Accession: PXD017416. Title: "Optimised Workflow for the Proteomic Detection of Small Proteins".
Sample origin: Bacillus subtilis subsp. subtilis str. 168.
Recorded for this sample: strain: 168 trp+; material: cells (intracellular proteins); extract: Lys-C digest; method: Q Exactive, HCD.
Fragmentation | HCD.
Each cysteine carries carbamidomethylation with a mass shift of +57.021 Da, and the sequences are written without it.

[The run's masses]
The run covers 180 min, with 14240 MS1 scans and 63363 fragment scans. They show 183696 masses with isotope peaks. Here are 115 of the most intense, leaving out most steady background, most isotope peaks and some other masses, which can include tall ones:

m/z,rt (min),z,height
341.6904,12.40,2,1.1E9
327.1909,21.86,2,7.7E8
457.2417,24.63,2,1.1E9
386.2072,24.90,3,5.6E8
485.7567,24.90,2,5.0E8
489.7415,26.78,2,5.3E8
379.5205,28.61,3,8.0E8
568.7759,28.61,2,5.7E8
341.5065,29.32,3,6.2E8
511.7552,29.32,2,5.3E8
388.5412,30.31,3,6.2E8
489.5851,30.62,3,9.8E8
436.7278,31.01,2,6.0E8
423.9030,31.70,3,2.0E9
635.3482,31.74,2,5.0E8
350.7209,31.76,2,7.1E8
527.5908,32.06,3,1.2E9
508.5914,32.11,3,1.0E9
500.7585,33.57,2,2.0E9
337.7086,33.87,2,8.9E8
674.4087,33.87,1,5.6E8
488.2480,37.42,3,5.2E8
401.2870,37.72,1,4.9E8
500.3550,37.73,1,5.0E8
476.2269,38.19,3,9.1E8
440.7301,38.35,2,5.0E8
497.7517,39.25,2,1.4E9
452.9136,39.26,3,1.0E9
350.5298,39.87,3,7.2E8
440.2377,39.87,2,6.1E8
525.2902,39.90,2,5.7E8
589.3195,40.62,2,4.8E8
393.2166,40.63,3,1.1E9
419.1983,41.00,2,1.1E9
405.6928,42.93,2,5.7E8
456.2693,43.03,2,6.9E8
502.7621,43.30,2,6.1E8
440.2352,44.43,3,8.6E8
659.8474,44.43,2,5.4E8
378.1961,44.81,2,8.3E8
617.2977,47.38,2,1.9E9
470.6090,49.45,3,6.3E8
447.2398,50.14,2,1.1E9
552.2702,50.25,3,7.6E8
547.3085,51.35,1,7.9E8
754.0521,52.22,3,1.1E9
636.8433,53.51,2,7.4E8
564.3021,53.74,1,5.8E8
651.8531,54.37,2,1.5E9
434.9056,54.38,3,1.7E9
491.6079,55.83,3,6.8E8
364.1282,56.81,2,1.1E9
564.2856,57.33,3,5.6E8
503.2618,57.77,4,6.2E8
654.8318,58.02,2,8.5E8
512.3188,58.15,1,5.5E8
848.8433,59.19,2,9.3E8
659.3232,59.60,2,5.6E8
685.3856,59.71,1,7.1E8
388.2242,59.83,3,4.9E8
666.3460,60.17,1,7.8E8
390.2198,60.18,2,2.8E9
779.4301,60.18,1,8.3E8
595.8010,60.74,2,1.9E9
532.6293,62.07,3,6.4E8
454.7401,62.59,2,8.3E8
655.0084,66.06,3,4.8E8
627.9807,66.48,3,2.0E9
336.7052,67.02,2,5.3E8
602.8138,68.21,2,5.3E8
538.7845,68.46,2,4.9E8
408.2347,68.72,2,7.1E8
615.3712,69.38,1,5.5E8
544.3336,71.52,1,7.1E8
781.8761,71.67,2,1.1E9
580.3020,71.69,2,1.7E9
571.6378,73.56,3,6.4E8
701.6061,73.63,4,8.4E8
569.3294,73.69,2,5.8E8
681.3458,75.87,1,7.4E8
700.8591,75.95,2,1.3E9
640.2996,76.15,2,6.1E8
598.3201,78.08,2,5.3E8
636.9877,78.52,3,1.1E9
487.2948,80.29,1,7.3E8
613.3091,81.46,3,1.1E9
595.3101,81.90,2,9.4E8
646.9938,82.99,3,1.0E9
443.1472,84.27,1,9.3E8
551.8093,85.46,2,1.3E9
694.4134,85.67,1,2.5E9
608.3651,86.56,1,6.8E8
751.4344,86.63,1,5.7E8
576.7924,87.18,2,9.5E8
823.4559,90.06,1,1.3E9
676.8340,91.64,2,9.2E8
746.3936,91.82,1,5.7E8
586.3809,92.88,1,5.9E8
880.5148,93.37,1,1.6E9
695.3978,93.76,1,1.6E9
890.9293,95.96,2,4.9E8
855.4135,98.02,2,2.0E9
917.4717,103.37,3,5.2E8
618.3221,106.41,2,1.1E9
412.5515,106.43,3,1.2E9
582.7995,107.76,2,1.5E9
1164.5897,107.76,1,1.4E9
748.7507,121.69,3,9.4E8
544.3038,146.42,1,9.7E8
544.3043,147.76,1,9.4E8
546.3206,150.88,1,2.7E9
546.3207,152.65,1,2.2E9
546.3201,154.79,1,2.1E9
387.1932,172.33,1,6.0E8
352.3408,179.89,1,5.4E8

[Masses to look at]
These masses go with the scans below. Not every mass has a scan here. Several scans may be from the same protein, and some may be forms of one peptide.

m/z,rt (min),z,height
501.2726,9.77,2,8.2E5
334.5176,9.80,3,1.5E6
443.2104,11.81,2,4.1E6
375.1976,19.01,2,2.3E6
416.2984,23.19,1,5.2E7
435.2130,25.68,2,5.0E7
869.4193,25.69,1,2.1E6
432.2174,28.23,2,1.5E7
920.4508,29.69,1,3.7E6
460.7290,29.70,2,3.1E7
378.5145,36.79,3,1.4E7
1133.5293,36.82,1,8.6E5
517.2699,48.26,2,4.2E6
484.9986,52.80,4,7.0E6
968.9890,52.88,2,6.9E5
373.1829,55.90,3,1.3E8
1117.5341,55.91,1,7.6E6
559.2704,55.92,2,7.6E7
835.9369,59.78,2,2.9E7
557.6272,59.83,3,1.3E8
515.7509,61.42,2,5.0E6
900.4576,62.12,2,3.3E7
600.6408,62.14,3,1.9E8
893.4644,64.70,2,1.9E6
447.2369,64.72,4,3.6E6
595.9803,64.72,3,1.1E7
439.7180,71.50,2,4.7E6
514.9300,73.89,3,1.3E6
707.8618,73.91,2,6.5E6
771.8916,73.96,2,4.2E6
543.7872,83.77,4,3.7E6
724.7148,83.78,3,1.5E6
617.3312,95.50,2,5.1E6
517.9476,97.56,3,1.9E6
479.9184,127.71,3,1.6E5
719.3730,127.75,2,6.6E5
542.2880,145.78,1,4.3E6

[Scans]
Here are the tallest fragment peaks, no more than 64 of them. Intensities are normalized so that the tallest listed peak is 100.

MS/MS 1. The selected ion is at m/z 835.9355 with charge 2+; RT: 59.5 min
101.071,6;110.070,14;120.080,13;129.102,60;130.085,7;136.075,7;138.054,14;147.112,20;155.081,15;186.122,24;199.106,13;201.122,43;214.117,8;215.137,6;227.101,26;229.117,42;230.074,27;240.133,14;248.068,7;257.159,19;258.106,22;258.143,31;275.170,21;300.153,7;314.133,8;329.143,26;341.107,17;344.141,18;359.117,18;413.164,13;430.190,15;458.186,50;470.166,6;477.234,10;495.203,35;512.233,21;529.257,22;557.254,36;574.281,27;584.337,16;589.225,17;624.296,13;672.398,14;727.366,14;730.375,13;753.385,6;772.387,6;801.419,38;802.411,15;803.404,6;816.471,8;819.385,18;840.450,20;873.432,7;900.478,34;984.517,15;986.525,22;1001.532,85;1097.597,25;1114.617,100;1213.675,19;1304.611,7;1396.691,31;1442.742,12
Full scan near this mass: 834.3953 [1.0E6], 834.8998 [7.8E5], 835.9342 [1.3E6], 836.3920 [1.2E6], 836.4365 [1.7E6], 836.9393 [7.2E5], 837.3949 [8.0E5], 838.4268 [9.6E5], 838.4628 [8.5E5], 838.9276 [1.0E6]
Marked peaks:
147.112	y1
275.170	y2
477.234	y4
574.281	y5
730.375	y6
801.419	y7
900.478	y8
1001.532	y9
1114.617	y10
1213.675	y11
1442.742	y13
229.117	b2
344.141	b3
458.186	b4
557.254	b5
1097.597	b10
1396.691	b13
129.102	y1-H2O
130.085	y1-NH3
257.159	y2-H2O
258.143	y2-NH3
984.517	y9-NH3
753.385	b7-H2O
201.122	a2
430.190	a4
529.257	a5
186.122	int NV-CO
214.117	int NV
215.137	int LT
230.074	int DN
329.143	int DNV
341.107	int EDN-H2O
359.117	int EDN
101.071	imm(Q)
Interpretation: VEDNVLTVARPSDQK
Estimated probability: 99%
Next best: none close

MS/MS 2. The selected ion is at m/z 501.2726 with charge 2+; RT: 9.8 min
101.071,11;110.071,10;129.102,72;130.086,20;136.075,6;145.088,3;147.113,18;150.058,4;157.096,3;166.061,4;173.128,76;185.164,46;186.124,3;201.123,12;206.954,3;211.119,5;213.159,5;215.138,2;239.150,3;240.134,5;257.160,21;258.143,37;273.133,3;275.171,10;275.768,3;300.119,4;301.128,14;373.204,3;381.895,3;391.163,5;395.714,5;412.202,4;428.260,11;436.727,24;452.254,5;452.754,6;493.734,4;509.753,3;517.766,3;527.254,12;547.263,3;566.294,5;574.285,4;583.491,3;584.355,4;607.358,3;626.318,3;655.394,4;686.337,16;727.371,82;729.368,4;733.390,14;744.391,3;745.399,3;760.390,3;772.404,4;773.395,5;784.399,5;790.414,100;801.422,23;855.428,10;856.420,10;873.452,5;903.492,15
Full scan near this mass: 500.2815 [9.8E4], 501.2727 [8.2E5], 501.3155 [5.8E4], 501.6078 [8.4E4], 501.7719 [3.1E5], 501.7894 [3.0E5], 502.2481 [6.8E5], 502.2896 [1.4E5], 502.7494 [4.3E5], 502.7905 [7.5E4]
Relative to scan 1, this peptide measures about 669.33 Da lighter. The peaks in common include that scan's y1, y2, y5 and y7. Moved by the same mass: scan 1's b10 to 428.260 (b4 here), b13 to 727.371 (b7 here).
Marked peaks:
147.113	y1
275.171	y2
574.285	y5
801.422	y7
201.123	b2
428.260	b4
727.371	b7
855.428	b8
129.102	y1-H2O
130.086	y1-NH3
257.160	y2-H2O
258.143	y2-NH3
784.399	y7-NH3
173.128	a2
300.119	int PSD
101.071	imm(Q)
Interpretation: TVARPSDQK
Estimated probability: 95%
Next best: none close

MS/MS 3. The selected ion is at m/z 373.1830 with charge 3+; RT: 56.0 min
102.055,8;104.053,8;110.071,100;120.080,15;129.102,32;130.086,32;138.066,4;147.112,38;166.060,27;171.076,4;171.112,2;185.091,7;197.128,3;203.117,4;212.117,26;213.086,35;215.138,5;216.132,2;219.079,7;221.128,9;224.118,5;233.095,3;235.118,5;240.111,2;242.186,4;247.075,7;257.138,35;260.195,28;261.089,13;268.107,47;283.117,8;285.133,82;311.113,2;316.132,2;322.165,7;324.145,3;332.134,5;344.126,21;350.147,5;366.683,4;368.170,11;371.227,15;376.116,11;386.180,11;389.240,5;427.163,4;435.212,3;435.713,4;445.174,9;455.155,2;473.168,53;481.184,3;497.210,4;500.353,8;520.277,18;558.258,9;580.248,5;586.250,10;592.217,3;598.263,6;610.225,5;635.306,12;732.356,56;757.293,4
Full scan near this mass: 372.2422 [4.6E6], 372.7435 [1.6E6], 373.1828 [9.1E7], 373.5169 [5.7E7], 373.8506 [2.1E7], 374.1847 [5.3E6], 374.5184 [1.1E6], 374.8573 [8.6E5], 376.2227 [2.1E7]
Marked peaks:
147.112	y1
260.195	y2
389.240	y3
520.277	y4
635.306	y5
732.356	y6
366.683	y6(2+)
435.212	y7(2+)
386.180	b3
598.263	b5
129.102	y1-H2O
130.086	y1-NH3
242.186	y2-H2O
371.227	y3-H2O
368.170	b3-H2O
580.248	b5-H2O
221.128	a2
185.091	int PD-CO
213.086	int PD
219.079	int DM-CO
233.095	int ME-CO
235.118	int HP
247.075	int DM
257.138	int FH-CO
261.089	int ME
285.133	int FH
344.126	int PDM
350.147	int HPD
376.116	int DME
473.168	int PDME
481.184	int HPDM
497.210	int FHPD
586.250	int PDMEI
102.055	imm(E)
104.053	imm(M)
110.071	imm(H)
120.080	imm(F)
435.713	y7(2+) iso1
Interpretation: TFHPDMEIK
Estimated probability: 99%
Next best: none close

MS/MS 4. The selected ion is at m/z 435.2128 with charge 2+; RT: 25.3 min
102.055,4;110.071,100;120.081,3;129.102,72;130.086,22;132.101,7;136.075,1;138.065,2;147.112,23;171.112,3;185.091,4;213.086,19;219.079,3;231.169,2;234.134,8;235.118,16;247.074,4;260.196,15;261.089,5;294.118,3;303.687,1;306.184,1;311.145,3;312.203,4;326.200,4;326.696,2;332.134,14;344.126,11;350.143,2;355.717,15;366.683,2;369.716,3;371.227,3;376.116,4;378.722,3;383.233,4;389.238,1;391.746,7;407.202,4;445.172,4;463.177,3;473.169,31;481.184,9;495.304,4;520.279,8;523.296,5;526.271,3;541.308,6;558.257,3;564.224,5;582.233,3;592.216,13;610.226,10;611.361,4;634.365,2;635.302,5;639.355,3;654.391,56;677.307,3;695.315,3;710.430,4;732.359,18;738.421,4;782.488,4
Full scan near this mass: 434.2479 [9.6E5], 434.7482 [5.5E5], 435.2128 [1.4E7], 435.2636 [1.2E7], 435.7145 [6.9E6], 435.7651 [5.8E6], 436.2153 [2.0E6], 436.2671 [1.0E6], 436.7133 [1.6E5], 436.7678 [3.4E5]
Compared with scan 3, this peptide measures about 248.12 Da lighter. Recurring here: scan 3's y1, y2, y3, y4, y5, y6 and y6(2+). Shifted by that mass: scan 3's b5 to 350.143 (b3 here).
Marked peaks:
147.112	y1
260.196	y2
389.238	y3
520.279	y4
635.302	y5
732.359	y6
366.683	y6(2+)
235.118	b2
350.143	b3
481.184	b4
610.226	b5
129.102	y1-H2O
130.086	y1-NH3
371.227	y3-H2O
332.134	b3-H2O
463.177	b4-H2O
592.216	b5-H2O
582.233	a5
185.091	int PD-CO
213.086	int PD
219.079	int DM-CO
247.074	int DM
261.089	int ME
344.126	int PDM
376.116	int DME
473.169	int PDME
102.055	imm(E)
110.071	imm(H)
Interpretation: HPDMEIK
Estimated probability: 99%
Next best: none close

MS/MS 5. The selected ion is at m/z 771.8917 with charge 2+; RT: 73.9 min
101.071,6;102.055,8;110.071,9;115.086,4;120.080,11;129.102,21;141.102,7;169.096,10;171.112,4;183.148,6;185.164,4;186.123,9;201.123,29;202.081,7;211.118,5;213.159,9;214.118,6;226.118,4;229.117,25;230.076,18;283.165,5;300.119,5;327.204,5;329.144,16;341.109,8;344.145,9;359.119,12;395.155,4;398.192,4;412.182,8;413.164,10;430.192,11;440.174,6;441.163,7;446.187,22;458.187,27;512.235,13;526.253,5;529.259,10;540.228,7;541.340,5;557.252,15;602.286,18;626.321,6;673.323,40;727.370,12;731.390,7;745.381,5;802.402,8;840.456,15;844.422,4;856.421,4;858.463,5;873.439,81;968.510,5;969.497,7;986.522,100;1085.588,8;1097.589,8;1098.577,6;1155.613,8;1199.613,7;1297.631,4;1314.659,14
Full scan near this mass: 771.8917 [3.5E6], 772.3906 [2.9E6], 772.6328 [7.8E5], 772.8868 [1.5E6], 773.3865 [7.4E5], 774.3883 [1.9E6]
Against scan 1, this peptide measures about 128.09 Da lighter. Shared peaks include scan 1's b2, b3, b4, b5 and b10. Moved by the same mass: scan 1's y5 to 446.187 (y4 here), y6 to 602.286 (y5 here), y7 to 673.323 (y6 here), y9 to 873.439 (y8 here), y10 to 986.522 (y9 here).
Marked peaks:
446.187	y4
602.286	y5
673.323	y6
873.439	y8
986.522	y9
1085.588	y10
1314.659	y12
229.117	b2
344.145	b3
458.187	b4
557.252	b5
1097.589	b10
968.510	y9-H2O
969.497	y9-NH3
1297.631	y12-NH3
440.174	b4-H2O
441.163	b4-NH3
540.228	b5-NH3
201.123	a2
430.192	a4
529.259	a5
171.112	int VA
185.164	int VL-CO
186.123	int NV-CO
202.081	int DN-CO
213.159	int VL
214.118	int NV
230.076	int DN
300.119	int PSD
329.144	int DNV
341.109	int EDN-H2O
359.119	int EDN
101.071	imm(Q)
102.055	imm(E)
Interpretation: VEDNVLTVARPSDQ
Estimated probability: 99%
Next best: none close

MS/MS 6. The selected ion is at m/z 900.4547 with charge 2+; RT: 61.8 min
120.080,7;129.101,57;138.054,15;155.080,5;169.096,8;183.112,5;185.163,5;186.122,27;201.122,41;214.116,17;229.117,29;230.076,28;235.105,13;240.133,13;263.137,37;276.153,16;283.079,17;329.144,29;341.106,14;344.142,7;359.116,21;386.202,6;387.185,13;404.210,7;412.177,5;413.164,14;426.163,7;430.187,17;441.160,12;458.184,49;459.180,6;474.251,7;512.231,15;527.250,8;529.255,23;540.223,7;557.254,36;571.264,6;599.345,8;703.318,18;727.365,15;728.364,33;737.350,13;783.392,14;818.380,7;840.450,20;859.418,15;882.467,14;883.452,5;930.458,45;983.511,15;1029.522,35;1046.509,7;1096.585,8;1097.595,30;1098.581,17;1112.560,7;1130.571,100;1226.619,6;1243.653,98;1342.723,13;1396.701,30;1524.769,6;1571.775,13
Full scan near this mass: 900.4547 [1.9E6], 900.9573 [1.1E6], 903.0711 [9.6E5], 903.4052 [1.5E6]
Against scan 1, this peptide measures about 129.04 Da heavier. Shared peaks include scan 1's b2, b3, b4, b5, b10 and b13. Moved by the same mass: that scan's y1 to 276.153 (y2 here), y2 to 404.210 (y3 here), y5 to 703.318 (y6 here), y6 to 859.418 (y7 here), y7 to 930.458 (y8 here).
Marked peaks:
276.153	y2
404.210	y3
703.318	y6
859.418	y7
930.458	y8
1029.522	y9
1130.571	y10
1243.653	y11
1342.723	y12
1571.775	y14
229.117	b2
344.142	b3
458.184	b4
557.254	b5
1097.595	b10
1396.701	b13
1524.769	b14
386.202	y3-H2O
387.185	y3-NH3
1112.560	y10-H2O
1226.619	y11-NH3
441.160	b4-NH3
540.223	b5-NH3
201.122	a2
430.187	a4
529.255	a5
186.122	int NV-CO
214.116	int NV
230.076	int DN
329.144	int DNV
341.106	int EDN-H2O
359.116	int EDN
Interpretation: VEDNVLTVARPSDQKE
Estimated probability: 90%
Next best: none close

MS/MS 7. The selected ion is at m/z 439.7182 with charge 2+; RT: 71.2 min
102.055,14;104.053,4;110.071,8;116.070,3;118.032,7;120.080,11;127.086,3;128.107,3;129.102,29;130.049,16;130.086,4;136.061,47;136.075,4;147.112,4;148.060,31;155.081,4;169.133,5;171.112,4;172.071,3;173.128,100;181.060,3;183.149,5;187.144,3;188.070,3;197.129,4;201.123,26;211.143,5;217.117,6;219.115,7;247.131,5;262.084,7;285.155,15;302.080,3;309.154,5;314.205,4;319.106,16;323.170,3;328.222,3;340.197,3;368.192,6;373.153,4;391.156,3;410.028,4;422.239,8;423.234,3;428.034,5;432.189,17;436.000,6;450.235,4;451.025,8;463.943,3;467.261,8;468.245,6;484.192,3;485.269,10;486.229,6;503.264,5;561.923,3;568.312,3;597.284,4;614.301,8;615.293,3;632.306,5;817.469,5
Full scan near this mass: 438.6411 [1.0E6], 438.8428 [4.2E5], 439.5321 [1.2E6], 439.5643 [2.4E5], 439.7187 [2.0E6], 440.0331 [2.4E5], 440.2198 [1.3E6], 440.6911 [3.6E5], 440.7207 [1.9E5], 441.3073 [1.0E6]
Marked peaks:
148.060	y1
247.131	y2
201.123	b2
314.205	b3
485.269	b5
632.306	b6
130.049	y1-H2O
467.261	b5-H2O
468.245	b5-NH3
173.128	a2
285.155	int LGN
319.106	int GNM[Oxidation]
432.189	int LGNM[Oxidation]
102.055	imm(E)
104.053	imm(M)
Interpretation: SLLGNM[Oxidation]VE
Estimated probability: 99%
Next best: none close

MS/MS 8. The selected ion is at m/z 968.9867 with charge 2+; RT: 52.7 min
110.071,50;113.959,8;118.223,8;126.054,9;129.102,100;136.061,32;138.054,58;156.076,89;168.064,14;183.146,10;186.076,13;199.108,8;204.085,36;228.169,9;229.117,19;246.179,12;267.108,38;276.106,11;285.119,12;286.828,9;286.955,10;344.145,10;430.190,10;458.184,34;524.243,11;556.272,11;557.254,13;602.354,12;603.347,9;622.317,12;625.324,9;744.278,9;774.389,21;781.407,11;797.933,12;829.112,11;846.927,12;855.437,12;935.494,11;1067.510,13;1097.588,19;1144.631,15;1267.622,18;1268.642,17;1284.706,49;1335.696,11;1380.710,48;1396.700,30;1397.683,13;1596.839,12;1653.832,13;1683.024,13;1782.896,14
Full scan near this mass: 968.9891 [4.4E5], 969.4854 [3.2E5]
Against scan 6, this peptide measures about 137.06 Da heavier. Recurring here: that scan's b2, b3, b4, b5, b10 and b13. Shifted by that mass: that scan's y8 to 1067.510 (y9 here), y10 to 1267.622 (y11 here), y11 to 1380.710 (y12 here).
Marked peaks:
156.076	y1
285.119	y2
1067.510	y9
1267.622	y11
1380.710	y12
229.117	b2
344.145	b3
458.184	b4
557.254	b5
1097.588	b10
1396.700	b13
267.108	y2-H2O
524.243	y4-NH3
625.324	y11-H2O(2+)
430.190	a4
556.272	int PSDQK
110.071	imm(H)
Interpretation: VEDNVLTVARPSDQKEH
Estimated probability: 99%
Next best: none close

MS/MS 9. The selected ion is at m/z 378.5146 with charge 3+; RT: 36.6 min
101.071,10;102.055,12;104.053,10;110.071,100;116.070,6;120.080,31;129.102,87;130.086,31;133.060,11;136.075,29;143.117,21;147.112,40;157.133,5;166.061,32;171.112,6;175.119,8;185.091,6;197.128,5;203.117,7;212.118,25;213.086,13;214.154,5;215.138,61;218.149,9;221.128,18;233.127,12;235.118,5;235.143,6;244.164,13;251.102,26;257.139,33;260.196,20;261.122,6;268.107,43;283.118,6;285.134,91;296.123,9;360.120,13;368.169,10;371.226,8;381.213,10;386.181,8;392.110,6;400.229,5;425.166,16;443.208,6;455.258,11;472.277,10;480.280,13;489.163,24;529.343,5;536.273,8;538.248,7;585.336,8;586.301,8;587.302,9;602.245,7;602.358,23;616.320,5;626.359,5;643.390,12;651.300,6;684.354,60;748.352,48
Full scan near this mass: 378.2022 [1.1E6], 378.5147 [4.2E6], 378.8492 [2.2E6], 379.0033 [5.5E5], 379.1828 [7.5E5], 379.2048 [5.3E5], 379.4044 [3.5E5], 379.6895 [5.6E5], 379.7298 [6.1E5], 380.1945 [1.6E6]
Compared with scan 3, this peptide measures about 15.99 Da heavier. The peaks in common include that scan's b3, y1 and y2. Moved by the same mass, divided by the ion's charge: that scan's y4 to 536.273, y5 to 651.300, y6 to 748.352, y7(2+) to 443.208.
Marked peaks:
147.112	y1
260.196	y2
536.273	y4
651.300	y5
748.352	y6
443.208	y7(2+)
386.181	b3
129.102	y1-H2O
130.086	y1-NH3
371.226	y3-H2O
472.277	y4-CH4SO
587.302	y5-CH4SO
684.354	y6-CH4SO
368.169	b3-H2O
221.128	a2
360.120	int PDM[Oxidation]
392.110	int DM[Oxidation]E
489.163	int PDM[Oxidation]E
602.245	int PDM[Oxidation]EI
102.055	imm(E)
104.053	imm(M)
110.071	imm(H)
120.080	imm(F)
Interpretation: TFHPDM[Oxidation]EIK
Estimated probability: 99%
Next best: none close

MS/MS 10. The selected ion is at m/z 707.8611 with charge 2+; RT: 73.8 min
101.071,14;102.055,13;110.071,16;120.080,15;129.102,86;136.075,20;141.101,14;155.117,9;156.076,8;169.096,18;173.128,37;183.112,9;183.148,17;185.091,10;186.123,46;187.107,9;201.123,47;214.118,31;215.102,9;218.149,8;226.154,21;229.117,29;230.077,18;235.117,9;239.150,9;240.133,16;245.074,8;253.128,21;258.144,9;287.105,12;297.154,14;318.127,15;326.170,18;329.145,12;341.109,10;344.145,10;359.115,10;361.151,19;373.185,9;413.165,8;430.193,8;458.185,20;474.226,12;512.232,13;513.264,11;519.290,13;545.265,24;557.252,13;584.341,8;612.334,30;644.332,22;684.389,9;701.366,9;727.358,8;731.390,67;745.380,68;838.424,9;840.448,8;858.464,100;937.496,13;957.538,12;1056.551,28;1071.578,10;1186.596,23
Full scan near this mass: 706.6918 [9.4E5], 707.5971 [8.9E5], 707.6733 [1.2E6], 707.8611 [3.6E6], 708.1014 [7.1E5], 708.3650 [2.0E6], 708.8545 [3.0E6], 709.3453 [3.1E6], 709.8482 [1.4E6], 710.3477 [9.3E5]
Compared with scan 5, this peptide measures about 128.06 Da lighter. The peaks in common include scan 5's b2, b3, b4 and b5. Moved by the same mass: that scan's y4 to 318.127 (y3 here), y5 to 474.226 (y4 here), y6 to 545.265 (y5 here), y8 to 745.380 (y7 here), y9 to 858.464 (y8 here).
Marked peaks:
318.127	y3
474.226	y4
545.265	y5
644.332	y6
745.380	y7
858.464	y8
957.538	y9
1071.578	y10
1186.596	y11
229.117	b2
344.145	b3
458.185	b4
557.252	b5
840.448	y8-H2O
201.123	a2
430.193	a4
329.145	int DNV
341.109	int EDN-H2O
359.115	int EDN
102.055	imm(E)
Interpretation: VEDNVLTVARPSD
Estimated probability: 99%
Next best: none close

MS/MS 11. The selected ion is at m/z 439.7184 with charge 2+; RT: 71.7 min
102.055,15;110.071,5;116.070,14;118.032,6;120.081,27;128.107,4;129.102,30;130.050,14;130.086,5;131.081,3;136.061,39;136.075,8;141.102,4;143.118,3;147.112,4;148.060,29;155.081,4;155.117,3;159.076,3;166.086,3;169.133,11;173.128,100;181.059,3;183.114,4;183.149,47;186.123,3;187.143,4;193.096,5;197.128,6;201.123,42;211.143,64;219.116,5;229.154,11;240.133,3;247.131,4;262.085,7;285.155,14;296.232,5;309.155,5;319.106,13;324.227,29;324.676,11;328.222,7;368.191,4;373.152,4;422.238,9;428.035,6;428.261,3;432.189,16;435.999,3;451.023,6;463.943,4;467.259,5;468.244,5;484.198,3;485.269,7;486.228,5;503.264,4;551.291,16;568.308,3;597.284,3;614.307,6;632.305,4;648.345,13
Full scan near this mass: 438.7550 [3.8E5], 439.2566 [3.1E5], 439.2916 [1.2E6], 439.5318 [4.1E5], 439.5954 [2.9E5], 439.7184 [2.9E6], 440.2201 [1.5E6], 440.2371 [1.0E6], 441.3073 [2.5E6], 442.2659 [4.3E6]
The same precursor as scan 7. The peaks in common include scan 7's b2, b5, b6, y1 and y2.
Marked peaks:
148.060	y1
247.131	y2
201.123	b2
485.269	b5
632.305	b6
130.050	y1-H2O
183.114	b2-H2O
467.259	b5-H2O
468.244	b5-NH3
568.308	b6-CH4SO
173.128	a2
285.155	int LGN
319.106	int GNM[Oxidation]
432.189	int LGNM[Oxidation]
102.055	imm(E)
Interpretation: SLLGNM[Oxidation]VE
Estimated probability: 98%
Next best: none close

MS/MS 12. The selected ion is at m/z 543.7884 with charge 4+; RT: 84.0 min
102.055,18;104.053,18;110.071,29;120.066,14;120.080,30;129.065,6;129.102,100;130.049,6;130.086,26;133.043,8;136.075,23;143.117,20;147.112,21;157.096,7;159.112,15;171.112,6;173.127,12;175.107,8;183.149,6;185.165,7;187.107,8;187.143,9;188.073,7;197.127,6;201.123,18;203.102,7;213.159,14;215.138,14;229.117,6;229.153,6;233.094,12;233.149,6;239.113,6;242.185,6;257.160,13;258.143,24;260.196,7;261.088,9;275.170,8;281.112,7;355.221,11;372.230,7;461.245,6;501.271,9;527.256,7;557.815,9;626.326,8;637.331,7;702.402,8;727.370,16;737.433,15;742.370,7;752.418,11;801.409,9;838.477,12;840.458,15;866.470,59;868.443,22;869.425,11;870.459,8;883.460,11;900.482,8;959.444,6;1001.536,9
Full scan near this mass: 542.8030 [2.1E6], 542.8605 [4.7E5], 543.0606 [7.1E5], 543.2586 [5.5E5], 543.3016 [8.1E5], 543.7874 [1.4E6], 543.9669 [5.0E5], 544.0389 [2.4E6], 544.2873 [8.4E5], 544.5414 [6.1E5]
Relative to scan 1, the neutral mass is about 501.27 Da heavier. Shared peaks include scan 1's y1, y2, y7, y8 and y9. Moved by the same mass: scan 1's b4 to 959.444 (b8 here).
Marked peaks:
147.112	y1
275.170	y2
801.409	y7
900.482	y8
1001.536	y9
501.271	y9(2+)
557.815	y10(2+)
261.088	b2
959.444	b8
129.102	y1-H2O
130.086	y1-NH3
257.160	y2-H2O
258.143	y2-NH3
883.460	y8-NH3
233.094	a2
102.055	imm(E)
104.053	imm(M)
Interpretation: MEIKVEDNVLTVARPSDQK
Estimated probability: 90%
Next best: none close

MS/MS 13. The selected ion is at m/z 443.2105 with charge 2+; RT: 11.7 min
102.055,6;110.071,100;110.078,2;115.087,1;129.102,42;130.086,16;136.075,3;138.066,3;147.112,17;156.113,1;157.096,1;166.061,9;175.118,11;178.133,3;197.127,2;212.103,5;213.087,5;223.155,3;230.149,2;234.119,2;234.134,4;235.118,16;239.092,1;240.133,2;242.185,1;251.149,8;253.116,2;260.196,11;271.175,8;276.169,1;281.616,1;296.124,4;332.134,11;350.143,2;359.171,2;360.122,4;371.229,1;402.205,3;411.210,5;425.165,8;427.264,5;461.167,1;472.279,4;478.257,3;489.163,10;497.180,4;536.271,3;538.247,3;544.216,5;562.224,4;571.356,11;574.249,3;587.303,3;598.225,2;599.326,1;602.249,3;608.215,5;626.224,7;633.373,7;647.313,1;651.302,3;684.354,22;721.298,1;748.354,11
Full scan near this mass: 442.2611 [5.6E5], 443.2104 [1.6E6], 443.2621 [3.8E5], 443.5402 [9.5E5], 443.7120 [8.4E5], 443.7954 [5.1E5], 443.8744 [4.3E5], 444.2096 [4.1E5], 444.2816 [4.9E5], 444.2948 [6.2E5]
Against scan 4, this peptide measures about 16.00 Da heavier. Shared peaks include that scan's b2, b3, y1 and y2. Moved by the same mass: that scan's b4 to 497.180, b5 to 626.224, y4 to 536.271, y5 to 651.302, y6 to 748.354.
Marked peaks:
147.112	y1
260.196	y2
536.271	y4
651.302	y5
748.354	y6
235.118	b2
350.143	b3
497.180	b4
626.224	b5
129.102	y1-H2O
130.086	y1-NH3
242.185	y2-H2O
371.229	y3-H2O
472.279	y4-CH4SO
587.303	y5-CH4SO
684.354	y6-CH4SO
332.134	b3-H2O
562.224	b5-CH4SO
608.215	b5-H2O
721.298	b6-H2O
598.225	a5
411.210	parent-CH4SO(2+)
213.087	int PD
360.122	int PDM[Oxidation]
489.163	int PDM[Oxidation]E
602.249	int PDM[Oxidation]EI
102.055	imm(E)
110.071	imm(H)
Interpretation: HPDM[Oxidation]EIK
Estimated probability: 99%
Next best: none close

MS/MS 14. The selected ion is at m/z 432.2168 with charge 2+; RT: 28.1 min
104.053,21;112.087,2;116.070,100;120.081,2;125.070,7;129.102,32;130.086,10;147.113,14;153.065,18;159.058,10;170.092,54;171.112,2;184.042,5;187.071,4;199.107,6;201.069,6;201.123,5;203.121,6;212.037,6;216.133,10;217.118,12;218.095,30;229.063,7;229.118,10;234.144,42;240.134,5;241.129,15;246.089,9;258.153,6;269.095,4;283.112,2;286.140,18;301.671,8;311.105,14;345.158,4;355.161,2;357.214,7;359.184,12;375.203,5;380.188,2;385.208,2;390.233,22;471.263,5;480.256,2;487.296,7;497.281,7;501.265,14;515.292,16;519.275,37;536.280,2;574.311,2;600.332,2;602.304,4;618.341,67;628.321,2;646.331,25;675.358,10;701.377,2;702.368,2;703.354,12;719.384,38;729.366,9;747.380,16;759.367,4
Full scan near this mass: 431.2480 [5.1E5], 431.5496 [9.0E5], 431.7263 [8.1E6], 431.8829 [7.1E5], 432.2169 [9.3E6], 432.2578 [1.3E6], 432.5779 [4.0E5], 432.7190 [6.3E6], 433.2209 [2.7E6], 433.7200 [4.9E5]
Marked peaks:
147.113	y1
234.144	y2
390.233	y4
519.275	y5
618.341	y6
246.089	b2
345.158	b3
129.102	y1-H2O
130.086	y1-NH3
216.133	y2-H2O
217.118	y2-NH3
501.265	y5-H2O
600.332	y6-H2O
229.063	b2-NH3
218.095	a2
286.140	int VEG
385.208	int VEGV
104.053	imm(M)
Interpretation: NMVEGVSK
Estimated probability: 99%
Next best: none close

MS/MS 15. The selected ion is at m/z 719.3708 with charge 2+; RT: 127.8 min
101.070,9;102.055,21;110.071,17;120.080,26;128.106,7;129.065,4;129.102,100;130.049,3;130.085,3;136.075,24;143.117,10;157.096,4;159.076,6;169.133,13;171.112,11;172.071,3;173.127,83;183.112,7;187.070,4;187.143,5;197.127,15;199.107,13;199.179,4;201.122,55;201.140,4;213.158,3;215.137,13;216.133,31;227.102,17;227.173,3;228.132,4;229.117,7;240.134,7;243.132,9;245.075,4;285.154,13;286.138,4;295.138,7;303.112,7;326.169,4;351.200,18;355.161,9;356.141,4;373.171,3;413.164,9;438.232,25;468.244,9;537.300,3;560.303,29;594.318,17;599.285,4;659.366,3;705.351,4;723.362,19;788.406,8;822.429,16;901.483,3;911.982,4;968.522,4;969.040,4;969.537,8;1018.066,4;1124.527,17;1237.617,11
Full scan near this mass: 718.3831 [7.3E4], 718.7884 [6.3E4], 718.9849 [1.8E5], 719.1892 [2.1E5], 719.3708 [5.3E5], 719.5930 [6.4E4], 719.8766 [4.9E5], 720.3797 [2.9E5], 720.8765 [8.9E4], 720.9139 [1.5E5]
Marked peaks:
351.200	y3
438.232	y4
537.300	y5
594.318	y6
723.362	y7
822.429	y8
1124.527	y11
1237.617	y12
201.122	b2
705.351	y7-H2O
183.112	b2-H2O
468.244	b5-NH3
599.285	b6-NH3
173.127	a2
285.154	int LGN
286.138	int VEG
303.112	int GNM
373.171	int EGVS
102.055	imm(E)
120.080	imm(F)
Interpretation: SLLGNMVEGVSKGF
Estimated probability: 99%
Next best: none close

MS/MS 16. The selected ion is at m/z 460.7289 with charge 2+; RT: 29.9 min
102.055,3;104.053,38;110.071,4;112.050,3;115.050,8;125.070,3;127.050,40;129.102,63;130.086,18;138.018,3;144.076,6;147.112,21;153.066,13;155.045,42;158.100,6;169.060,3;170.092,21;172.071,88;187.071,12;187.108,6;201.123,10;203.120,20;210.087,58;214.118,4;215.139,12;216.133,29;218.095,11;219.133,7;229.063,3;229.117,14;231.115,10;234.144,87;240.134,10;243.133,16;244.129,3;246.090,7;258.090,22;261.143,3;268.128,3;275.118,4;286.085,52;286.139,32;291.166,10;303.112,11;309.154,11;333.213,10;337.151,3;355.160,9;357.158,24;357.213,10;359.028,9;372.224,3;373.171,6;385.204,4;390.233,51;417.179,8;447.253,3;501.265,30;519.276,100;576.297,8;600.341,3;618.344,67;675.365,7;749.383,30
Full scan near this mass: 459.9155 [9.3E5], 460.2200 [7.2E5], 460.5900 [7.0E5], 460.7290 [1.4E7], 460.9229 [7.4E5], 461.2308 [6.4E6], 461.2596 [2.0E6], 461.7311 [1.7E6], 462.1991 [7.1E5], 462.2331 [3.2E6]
Relative to scan 14, this peptide measures about 57.02 Da heavier. Recurring here: that scan's y1, y2, y4, y5 and y6. Moved by the same mass: that scan's b2 to 303.112 (b3 here).
Marked peaks:
147.112	y1
234.144	y2
333.213	y3
390.233	y4
519.276	y5
618.344	y6
749.383	y7
172.071	b2
303.112	b3
129.102	y1-H2O
130.086	y1-NH3
216.133	y2-H2O
372.224	y4-H2O
187.108	y4-NH3(2+)
501.265	y5-H2O
155.045	b2-NH3
286.085	b3-NH3
144.076	a2
275.118	a3
169.060	int EG-H2O
187.071	int EG
201.123	int VE-CO
203.120	int MV-CO
218.095	int NM-CO
229.117	int VE
231.115	int MV
244.129	int GVS
246.090	int NM
268.128	int VEG-H2O
286.139	int VEG
373.171	int EGVS
385.204	int VEGV
417.179	int MVEG
102.055	imm(E)
104.053	imm(M)
Interpretation: GNMVEGVSK
Estimated probability: 99%
Next best: none close

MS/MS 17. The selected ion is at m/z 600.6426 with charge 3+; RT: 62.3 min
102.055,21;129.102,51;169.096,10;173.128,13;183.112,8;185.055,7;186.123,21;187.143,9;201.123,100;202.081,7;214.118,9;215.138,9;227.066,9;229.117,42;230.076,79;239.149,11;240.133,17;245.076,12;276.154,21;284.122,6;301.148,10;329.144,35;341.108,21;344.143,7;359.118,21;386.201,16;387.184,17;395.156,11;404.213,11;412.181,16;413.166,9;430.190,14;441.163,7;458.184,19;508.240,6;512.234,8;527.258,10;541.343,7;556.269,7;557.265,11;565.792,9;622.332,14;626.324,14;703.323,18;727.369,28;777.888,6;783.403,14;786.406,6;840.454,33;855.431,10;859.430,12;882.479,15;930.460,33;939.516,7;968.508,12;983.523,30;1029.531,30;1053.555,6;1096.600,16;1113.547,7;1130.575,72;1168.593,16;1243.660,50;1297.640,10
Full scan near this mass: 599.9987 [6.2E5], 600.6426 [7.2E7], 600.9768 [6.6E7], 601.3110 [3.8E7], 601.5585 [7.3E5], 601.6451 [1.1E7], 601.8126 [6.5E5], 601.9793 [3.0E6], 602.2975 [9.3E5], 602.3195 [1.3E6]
The same neutral mass as scan 6, in a different charge state and at about the same time. Recurring here: scan 6's y2, y3, y6, y7, y8, y9, y10 and y11.
Marked peaks:
276.154	y2
404.213	y3
703.323	y6
859.430	y7
930.460	y8
1029.531	y9
1130.575	y10
565.792	y10(2+)
1243.660	y11
622.332	y11(2+)
786.406	y14(2+)
229.117	b2
344.143	b3
458.184	b4
386.201	y3-H2O
387.184	y3-NH3
1113.547	y10-NH3
777.888	y14-NH3(2+)
441.163	b4-NH3
201.123	a2
430.190	a4
186.123	int NV-CO
187.143	int LT-CO
202.081	int DN-CO
214.118	int NV
215.138	int LT
227.066	int ED-H2O
230.076	int DN
245.076	int ED
329.144	int DNV
341.108	int EDN-H2O
359.118	int EDN
556.269	int PSDQK
102.055	imm(E)
Interpretation: VEDNVLTVARPSDQKE
Estimated probability: 99%
Next best: none close

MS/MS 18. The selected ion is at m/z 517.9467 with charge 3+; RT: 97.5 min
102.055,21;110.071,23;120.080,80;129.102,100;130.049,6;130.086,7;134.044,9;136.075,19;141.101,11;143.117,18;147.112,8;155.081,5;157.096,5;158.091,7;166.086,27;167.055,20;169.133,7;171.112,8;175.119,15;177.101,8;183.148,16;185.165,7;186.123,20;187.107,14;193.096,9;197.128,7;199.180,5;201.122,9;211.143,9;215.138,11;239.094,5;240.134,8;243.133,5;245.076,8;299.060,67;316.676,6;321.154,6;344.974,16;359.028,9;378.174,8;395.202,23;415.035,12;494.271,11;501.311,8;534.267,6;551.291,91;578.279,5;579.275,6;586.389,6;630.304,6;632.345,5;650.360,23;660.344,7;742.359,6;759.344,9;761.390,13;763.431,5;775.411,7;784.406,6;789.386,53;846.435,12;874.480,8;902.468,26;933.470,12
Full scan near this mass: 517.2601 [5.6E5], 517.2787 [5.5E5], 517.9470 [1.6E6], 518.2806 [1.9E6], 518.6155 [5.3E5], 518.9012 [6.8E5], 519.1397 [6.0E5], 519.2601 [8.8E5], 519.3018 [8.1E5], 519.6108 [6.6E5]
Marked peaks:
175.119	y1
395.202	y3
494.271	y4
551.291	y5
650.360	y6
660.344	b6
789.386	b7
902.468	b8
158.091	y1-NH3
321.154	y2-NH3
378.174	y3-NH3
534.267	y5-NH3
874.480	y8-H2O
177.101	a2
632.345	a6
761.390	a7
102.055	imm(E)
120.080	imm(F)
136.075	imm(Y)
Interpretation: GFERGLELVGVGYR
Estimated probability: 99%
Next best: none close

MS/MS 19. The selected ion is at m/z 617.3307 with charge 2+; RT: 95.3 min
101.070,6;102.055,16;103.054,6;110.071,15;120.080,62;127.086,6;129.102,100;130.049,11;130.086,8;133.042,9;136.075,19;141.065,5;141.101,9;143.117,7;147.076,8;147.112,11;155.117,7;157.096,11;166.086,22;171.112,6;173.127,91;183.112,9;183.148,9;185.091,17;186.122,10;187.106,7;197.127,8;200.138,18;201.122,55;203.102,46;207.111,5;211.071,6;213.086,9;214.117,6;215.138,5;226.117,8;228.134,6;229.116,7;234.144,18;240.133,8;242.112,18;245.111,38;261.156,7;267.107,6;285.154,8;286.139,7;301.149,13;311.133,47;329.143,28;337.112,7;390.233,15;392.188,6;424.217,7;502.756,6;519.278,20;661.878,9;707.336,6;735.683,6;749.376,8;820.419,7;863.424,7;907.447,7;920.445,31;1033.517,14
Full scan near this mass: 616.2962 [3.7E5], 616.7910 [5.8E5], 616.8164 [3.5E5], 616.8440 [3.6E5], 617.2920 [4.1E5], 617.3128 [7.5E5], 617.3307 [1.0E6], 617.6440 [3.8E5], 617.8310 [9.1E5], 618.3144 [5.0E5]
Relative to scan 15, the neutral mass is about 204.08 Da lighter. Shared peaks include that scan's b2. Shifted by that mass: scan 15's y4 to 234.144 (y2 here), y6 to 390.233 (y4 here), y7 to 519.278 (y5 here), y11 to 920.445 (y9 here).
Marked peaks:
147.112	y1
234.144	y2
390.233	y4
519.278	y5
749.376	y7
863.424	y8
920.445	y9
201.122	b2
129.102	y1-H2O
130.086	y1-NH3
183.112	b2-H2O
173.127	a2
285.154	int LGN
286.139	int VEG
102.055	imm(E)
Interpretation: SLLGNMVEGVSK
Estimated probability: 99%
Next best: none close

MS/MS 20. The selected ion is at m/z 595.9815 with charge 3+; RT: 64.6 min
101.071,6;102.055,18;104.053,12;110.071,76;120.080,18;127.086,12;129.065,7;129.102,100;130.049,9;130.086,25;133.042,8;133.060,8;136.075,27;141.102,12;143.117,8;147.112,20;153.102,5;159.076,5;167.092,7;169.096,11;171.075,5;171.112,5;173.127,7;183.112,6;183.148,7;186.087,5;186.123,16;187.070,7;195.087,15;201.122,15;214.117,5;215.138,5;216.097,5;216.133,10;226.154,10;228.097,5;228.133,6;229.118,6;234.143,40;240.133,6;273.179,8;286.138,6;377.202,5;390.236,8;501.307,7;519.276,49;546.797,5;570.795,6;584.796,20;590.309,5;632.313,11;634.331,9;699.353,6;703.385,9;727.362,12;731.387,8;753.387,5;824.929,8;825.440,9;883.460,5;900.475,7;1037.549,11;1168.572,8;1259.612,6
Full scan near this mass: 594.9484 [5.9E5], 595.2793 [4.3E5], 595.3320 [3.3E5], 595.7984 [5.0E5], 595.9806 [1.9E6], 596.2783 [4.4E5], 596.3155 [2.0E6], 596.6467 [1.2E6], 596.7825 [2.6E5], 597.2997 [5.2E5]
Against scan 19, the neutral mass is about 552.28 Da heavier. Shared peaks include scan 19's y1, y2, y4 and y5.
Marked peaks:
147.112	y1
234.143	y2
390.236	y4
519.276	y5
824.929	y16(2+)
195.087	b2
377.202	b7(2+)
1037.549	b10
1168.572	b11
584.796	b11(2+)
634.331	b12(2+)
727.362	b14(2+)
129.102	y1-H2O
130.086	y1-NH3
216.133	y2-H2O
167.092	a2
590.309	parent-NH3(3+)
143.117	int LG-CO
159.076	int GT
171.112	int LG
173.127	int SL-CO
183.112	int SL-H2O
187.070	int EG
201.122	int SL
229.118	int VE
286.138	int VEG
102.055	imm(E)
104.053	imm(M)
110.071	imm(H)
Interpretation: HGTTRSLLGNMVEGVSK
Estimated probability: 99%
Next best: none close

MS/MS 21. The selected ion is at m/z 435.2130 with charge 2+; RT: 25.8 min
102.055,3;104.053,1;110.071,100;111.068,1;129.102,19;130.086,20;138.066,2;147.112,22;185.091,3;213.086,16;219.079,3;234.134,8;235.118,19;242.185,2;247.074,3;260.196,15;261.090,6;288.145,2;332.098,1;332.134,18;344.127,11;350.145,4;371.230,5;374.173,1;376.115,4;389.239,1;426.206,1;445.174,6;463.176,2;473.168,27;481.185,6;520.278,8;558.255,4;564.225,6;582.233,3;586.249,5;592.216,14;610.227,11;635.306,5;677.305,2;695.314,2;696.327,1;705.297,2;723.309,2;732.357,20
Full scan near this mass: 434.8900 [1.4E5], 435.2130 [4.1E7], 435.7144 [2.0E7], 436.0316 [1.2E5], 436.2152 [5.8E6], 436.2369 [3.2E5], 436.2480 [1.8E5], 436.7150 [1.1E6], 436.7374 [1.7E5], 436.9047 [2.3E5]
The same precursor as scan 4. Shared peaks include that scan's b4, b5, y1, y2, y3, y4, y5 and y6.
Marked peaks:
147.112	y1
260.196	y2
389.239	y3
520.278	y4
635.306	y5
732.357	y6
235.118	b2
350.145	b3
481.185	b4
610.227	b5
723.309	b6
129.102	y1-H2O
130.086	y1-NH3
242.185	y2-H2O
371.230	y3-H2O
332.134	b3-H2O
463.176	b4-H2O
592.216	b5-H2O
705.297	b6-H2O
582.233	a5
695.314	a6
426.206	parent-H2O(2+)
185.091	int PD-CO
213.086	int PD
219.079	int DM-CO
247.074	int DM
261.090	int ME
344.127	int PDM
374.173	int MEI
376.115	int DME
473.168	int PDME
586.249	int PDMEI
102.055	imm(E)
104.053	imm(M)
110.071	imm(H)
Interpretation: HPDMEIK
Estimated probability: 99%
Next best: none close

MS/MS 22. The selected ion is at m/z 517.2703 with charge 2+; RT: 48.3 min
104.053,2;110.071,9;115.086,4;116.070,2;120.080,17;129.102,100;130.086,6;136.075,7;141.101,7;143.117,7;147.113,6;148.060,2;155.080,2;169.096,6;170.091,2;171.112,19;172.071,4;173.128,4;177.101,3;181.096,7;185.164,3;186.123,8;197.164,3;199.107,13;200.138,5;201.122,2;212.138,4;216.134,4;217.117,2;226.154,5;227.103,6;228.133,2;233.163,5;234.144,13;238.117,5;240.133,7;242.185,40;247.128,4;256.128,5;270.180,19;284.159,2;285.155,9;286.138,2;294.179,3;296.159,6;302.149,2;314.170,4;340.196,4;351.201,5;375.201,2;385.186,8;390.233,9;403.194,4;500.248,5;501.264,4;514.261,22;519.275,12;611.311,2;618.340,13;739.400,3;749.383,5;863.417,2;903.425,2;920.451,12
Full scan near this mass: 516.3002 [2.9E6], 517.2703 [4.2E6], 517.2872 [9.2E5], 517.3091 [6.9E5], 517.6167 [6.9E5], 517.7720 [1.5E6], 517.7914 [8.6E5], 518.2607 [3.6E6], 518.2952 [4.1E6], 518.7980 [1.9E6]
Relative to scan 16, the neutral mass is about 113.08 Da heavier. Recurring here: scan 16's y1, y2, y4, y5, y6 and y7. Moved by the same mass: scan 16's b2 to 285.155 (b3 here).
Marked peaks:
147.113	y1
234.144	y2
390.233	y4
519.275	y5
618.340	y6
749.383	y7
863.417	y8
920.451	y9
171.112	b2
285.155	b3
129.102	y1-H2O
130.086	y1-NH3
216.134	y2-H2O
217.117	y2-NH3
501.264	y5-H2O
903.425	y9-NH3
143.117	a2
286.138	int VEG
104.053	imm(M)
Interpretation: LGNMVEGVSK
Estimated probability: 99%
Next best: none close

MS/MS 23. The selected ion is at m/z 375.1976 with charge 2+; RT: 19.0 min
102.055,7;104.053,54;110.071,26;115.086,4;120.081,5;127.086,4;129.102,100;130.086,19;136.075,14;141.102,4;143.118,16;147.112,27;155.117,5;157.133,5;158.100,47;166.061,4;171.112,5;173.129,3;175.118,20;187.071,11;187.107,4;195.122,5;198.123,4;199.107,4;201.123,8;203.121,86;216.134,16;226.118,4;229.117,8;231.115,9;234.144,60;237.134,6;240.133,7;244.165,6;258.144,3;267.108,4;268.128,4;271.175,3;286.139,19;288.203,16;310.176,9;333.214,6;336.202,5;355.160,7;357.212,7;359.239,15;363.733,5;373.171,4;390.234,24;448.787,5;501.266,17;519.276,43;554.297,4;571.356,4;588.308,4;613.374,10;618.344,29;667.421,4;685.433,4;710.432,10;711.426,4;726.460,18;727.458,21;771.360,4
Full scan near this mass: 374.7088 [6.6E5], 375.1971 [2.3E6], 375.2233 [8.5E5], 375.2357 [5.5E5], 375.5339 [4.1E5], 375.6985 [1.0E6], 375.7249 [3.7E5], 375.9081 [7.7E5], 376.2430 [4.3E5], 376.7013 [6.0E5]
Relative to scan 14, the neutral mass is about 114.04 Da lighter. Recurring here: scan 14's y1, y2, y4, y5 and y6. Moved by the same mass: scan 14's b3 to 231.115 (b2 here).
Marked peaks:
147.112	y1
234.144	y2
333.214	y3
390.234	y4
519.276	y5
618.344	y6
231.115	b2
129.102	y1-H2O
130.086	y1-NH3
216.134	y2-H2O
187.107	y4-NH3(2+)
501.266	y5-H2O
203.121	a2
187.071	int EG
201.123	int VE-CO
229.117	int VE
268.128	int VEG-H2O
286.139	int VEG
373.171	int EGVS
102.055	imm(E)
104.053	imm(M)
Interpretation: MVEGVSK
Estimated probability: 99%
Next best: none close

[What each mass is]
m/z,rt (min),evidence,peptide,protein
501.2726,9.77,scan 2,TVARPSDQK,rplF
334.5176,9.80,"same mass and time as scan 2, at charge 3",TVARPSDQK,rplF
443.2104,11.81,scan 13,HPDM[Oxidation]EIK,rplF
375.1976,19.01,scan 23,MVEGVSK,rplF
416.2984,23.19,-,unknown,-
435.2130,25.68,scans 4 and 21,HPDMEIK,rplF
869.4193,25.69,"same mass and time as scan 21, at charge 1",HPDMEIK,rplF
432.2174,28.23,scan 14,NMVEGVSK,rplF
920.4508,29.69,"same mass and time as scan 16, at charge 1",GNMVEGVSK,rplF
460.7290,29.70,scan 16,GNMVEGVSK,rplF
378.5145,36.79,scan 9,TFHPDM[Oxidation]EIK,rplF
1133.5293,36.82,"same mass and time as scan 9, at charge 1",TFHPDM[Oxidation]EIK,rplF
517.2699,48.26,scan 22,LGNMVEGVSK,rplF
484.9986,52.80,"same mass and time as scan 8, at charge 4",VEDNVLTVARPSDQKEH,rplF
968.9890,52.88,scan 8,VEDNVLTVARPSDQKEH,rplF
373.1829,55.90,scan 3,TFHPDMEIK,rplF
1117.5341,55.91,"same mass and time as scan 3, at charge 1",TFHPDMEIK,rplF
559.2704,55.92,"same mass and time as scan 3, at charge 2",TFHPDMEIK,rplF
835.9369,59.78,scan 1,VEDNVLTVARPSDQK,rplF
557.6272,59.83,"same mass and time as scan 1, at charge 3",VEDNVLTVARPSDQK,rplF
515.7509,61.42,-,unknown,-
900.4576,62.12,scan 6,VEDNVLTVARPSDQKE,rplF
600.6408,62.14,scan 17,VEDNVLTVARPSDQKE,rplF
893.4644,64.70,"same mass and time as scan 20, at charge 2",HGTTRSLLGNMVEGVSK,rplF
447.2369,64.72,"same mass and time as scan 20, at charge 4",HGTTRSLLGNMVEGVSK,rplF
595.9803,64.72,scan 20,HGTTRSLLGNMVEGVSK,rplF
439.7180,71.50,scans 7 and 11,SLLGNM[Oxidation]VE,rplF
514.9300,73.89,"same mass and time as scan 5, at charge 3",VEDNVLTVARPSDQ,rplF
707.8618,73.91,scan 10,VEDNVLTVARPSD,rplF
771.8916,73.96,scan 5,VEDNVLTVARPSDQ,rplF
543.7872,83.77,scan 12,MEIKVEDNVLTVARPSDQK,rplF
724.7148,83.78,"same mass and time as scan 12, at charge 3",MEIKVEDNVLTVARPSDQK,rplF
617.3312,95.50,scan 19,SLLGNMVEGVSK,rplF
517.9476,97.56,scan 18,GFERGLELVGVGYR,rplF
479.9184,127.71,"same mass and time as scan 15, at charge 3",SLLGNMVEGVSKGF,rplF
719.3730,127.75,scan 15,SLLGNMVEGVSKGF,rplF
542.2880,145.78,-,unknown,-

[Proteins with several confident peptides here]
- Scans 1, 2, 3, 4, 5, 6, 7, 8, 9, 10, 11, 12, 13, 14, 15, 16, 17, 18, 19, 20, 21, 22 and 23: 18 peptides of Large ribosomal subunit protein uL6 (rplF, P46898). These scans cover residues 37-62 and 66-96 of its 179 residues.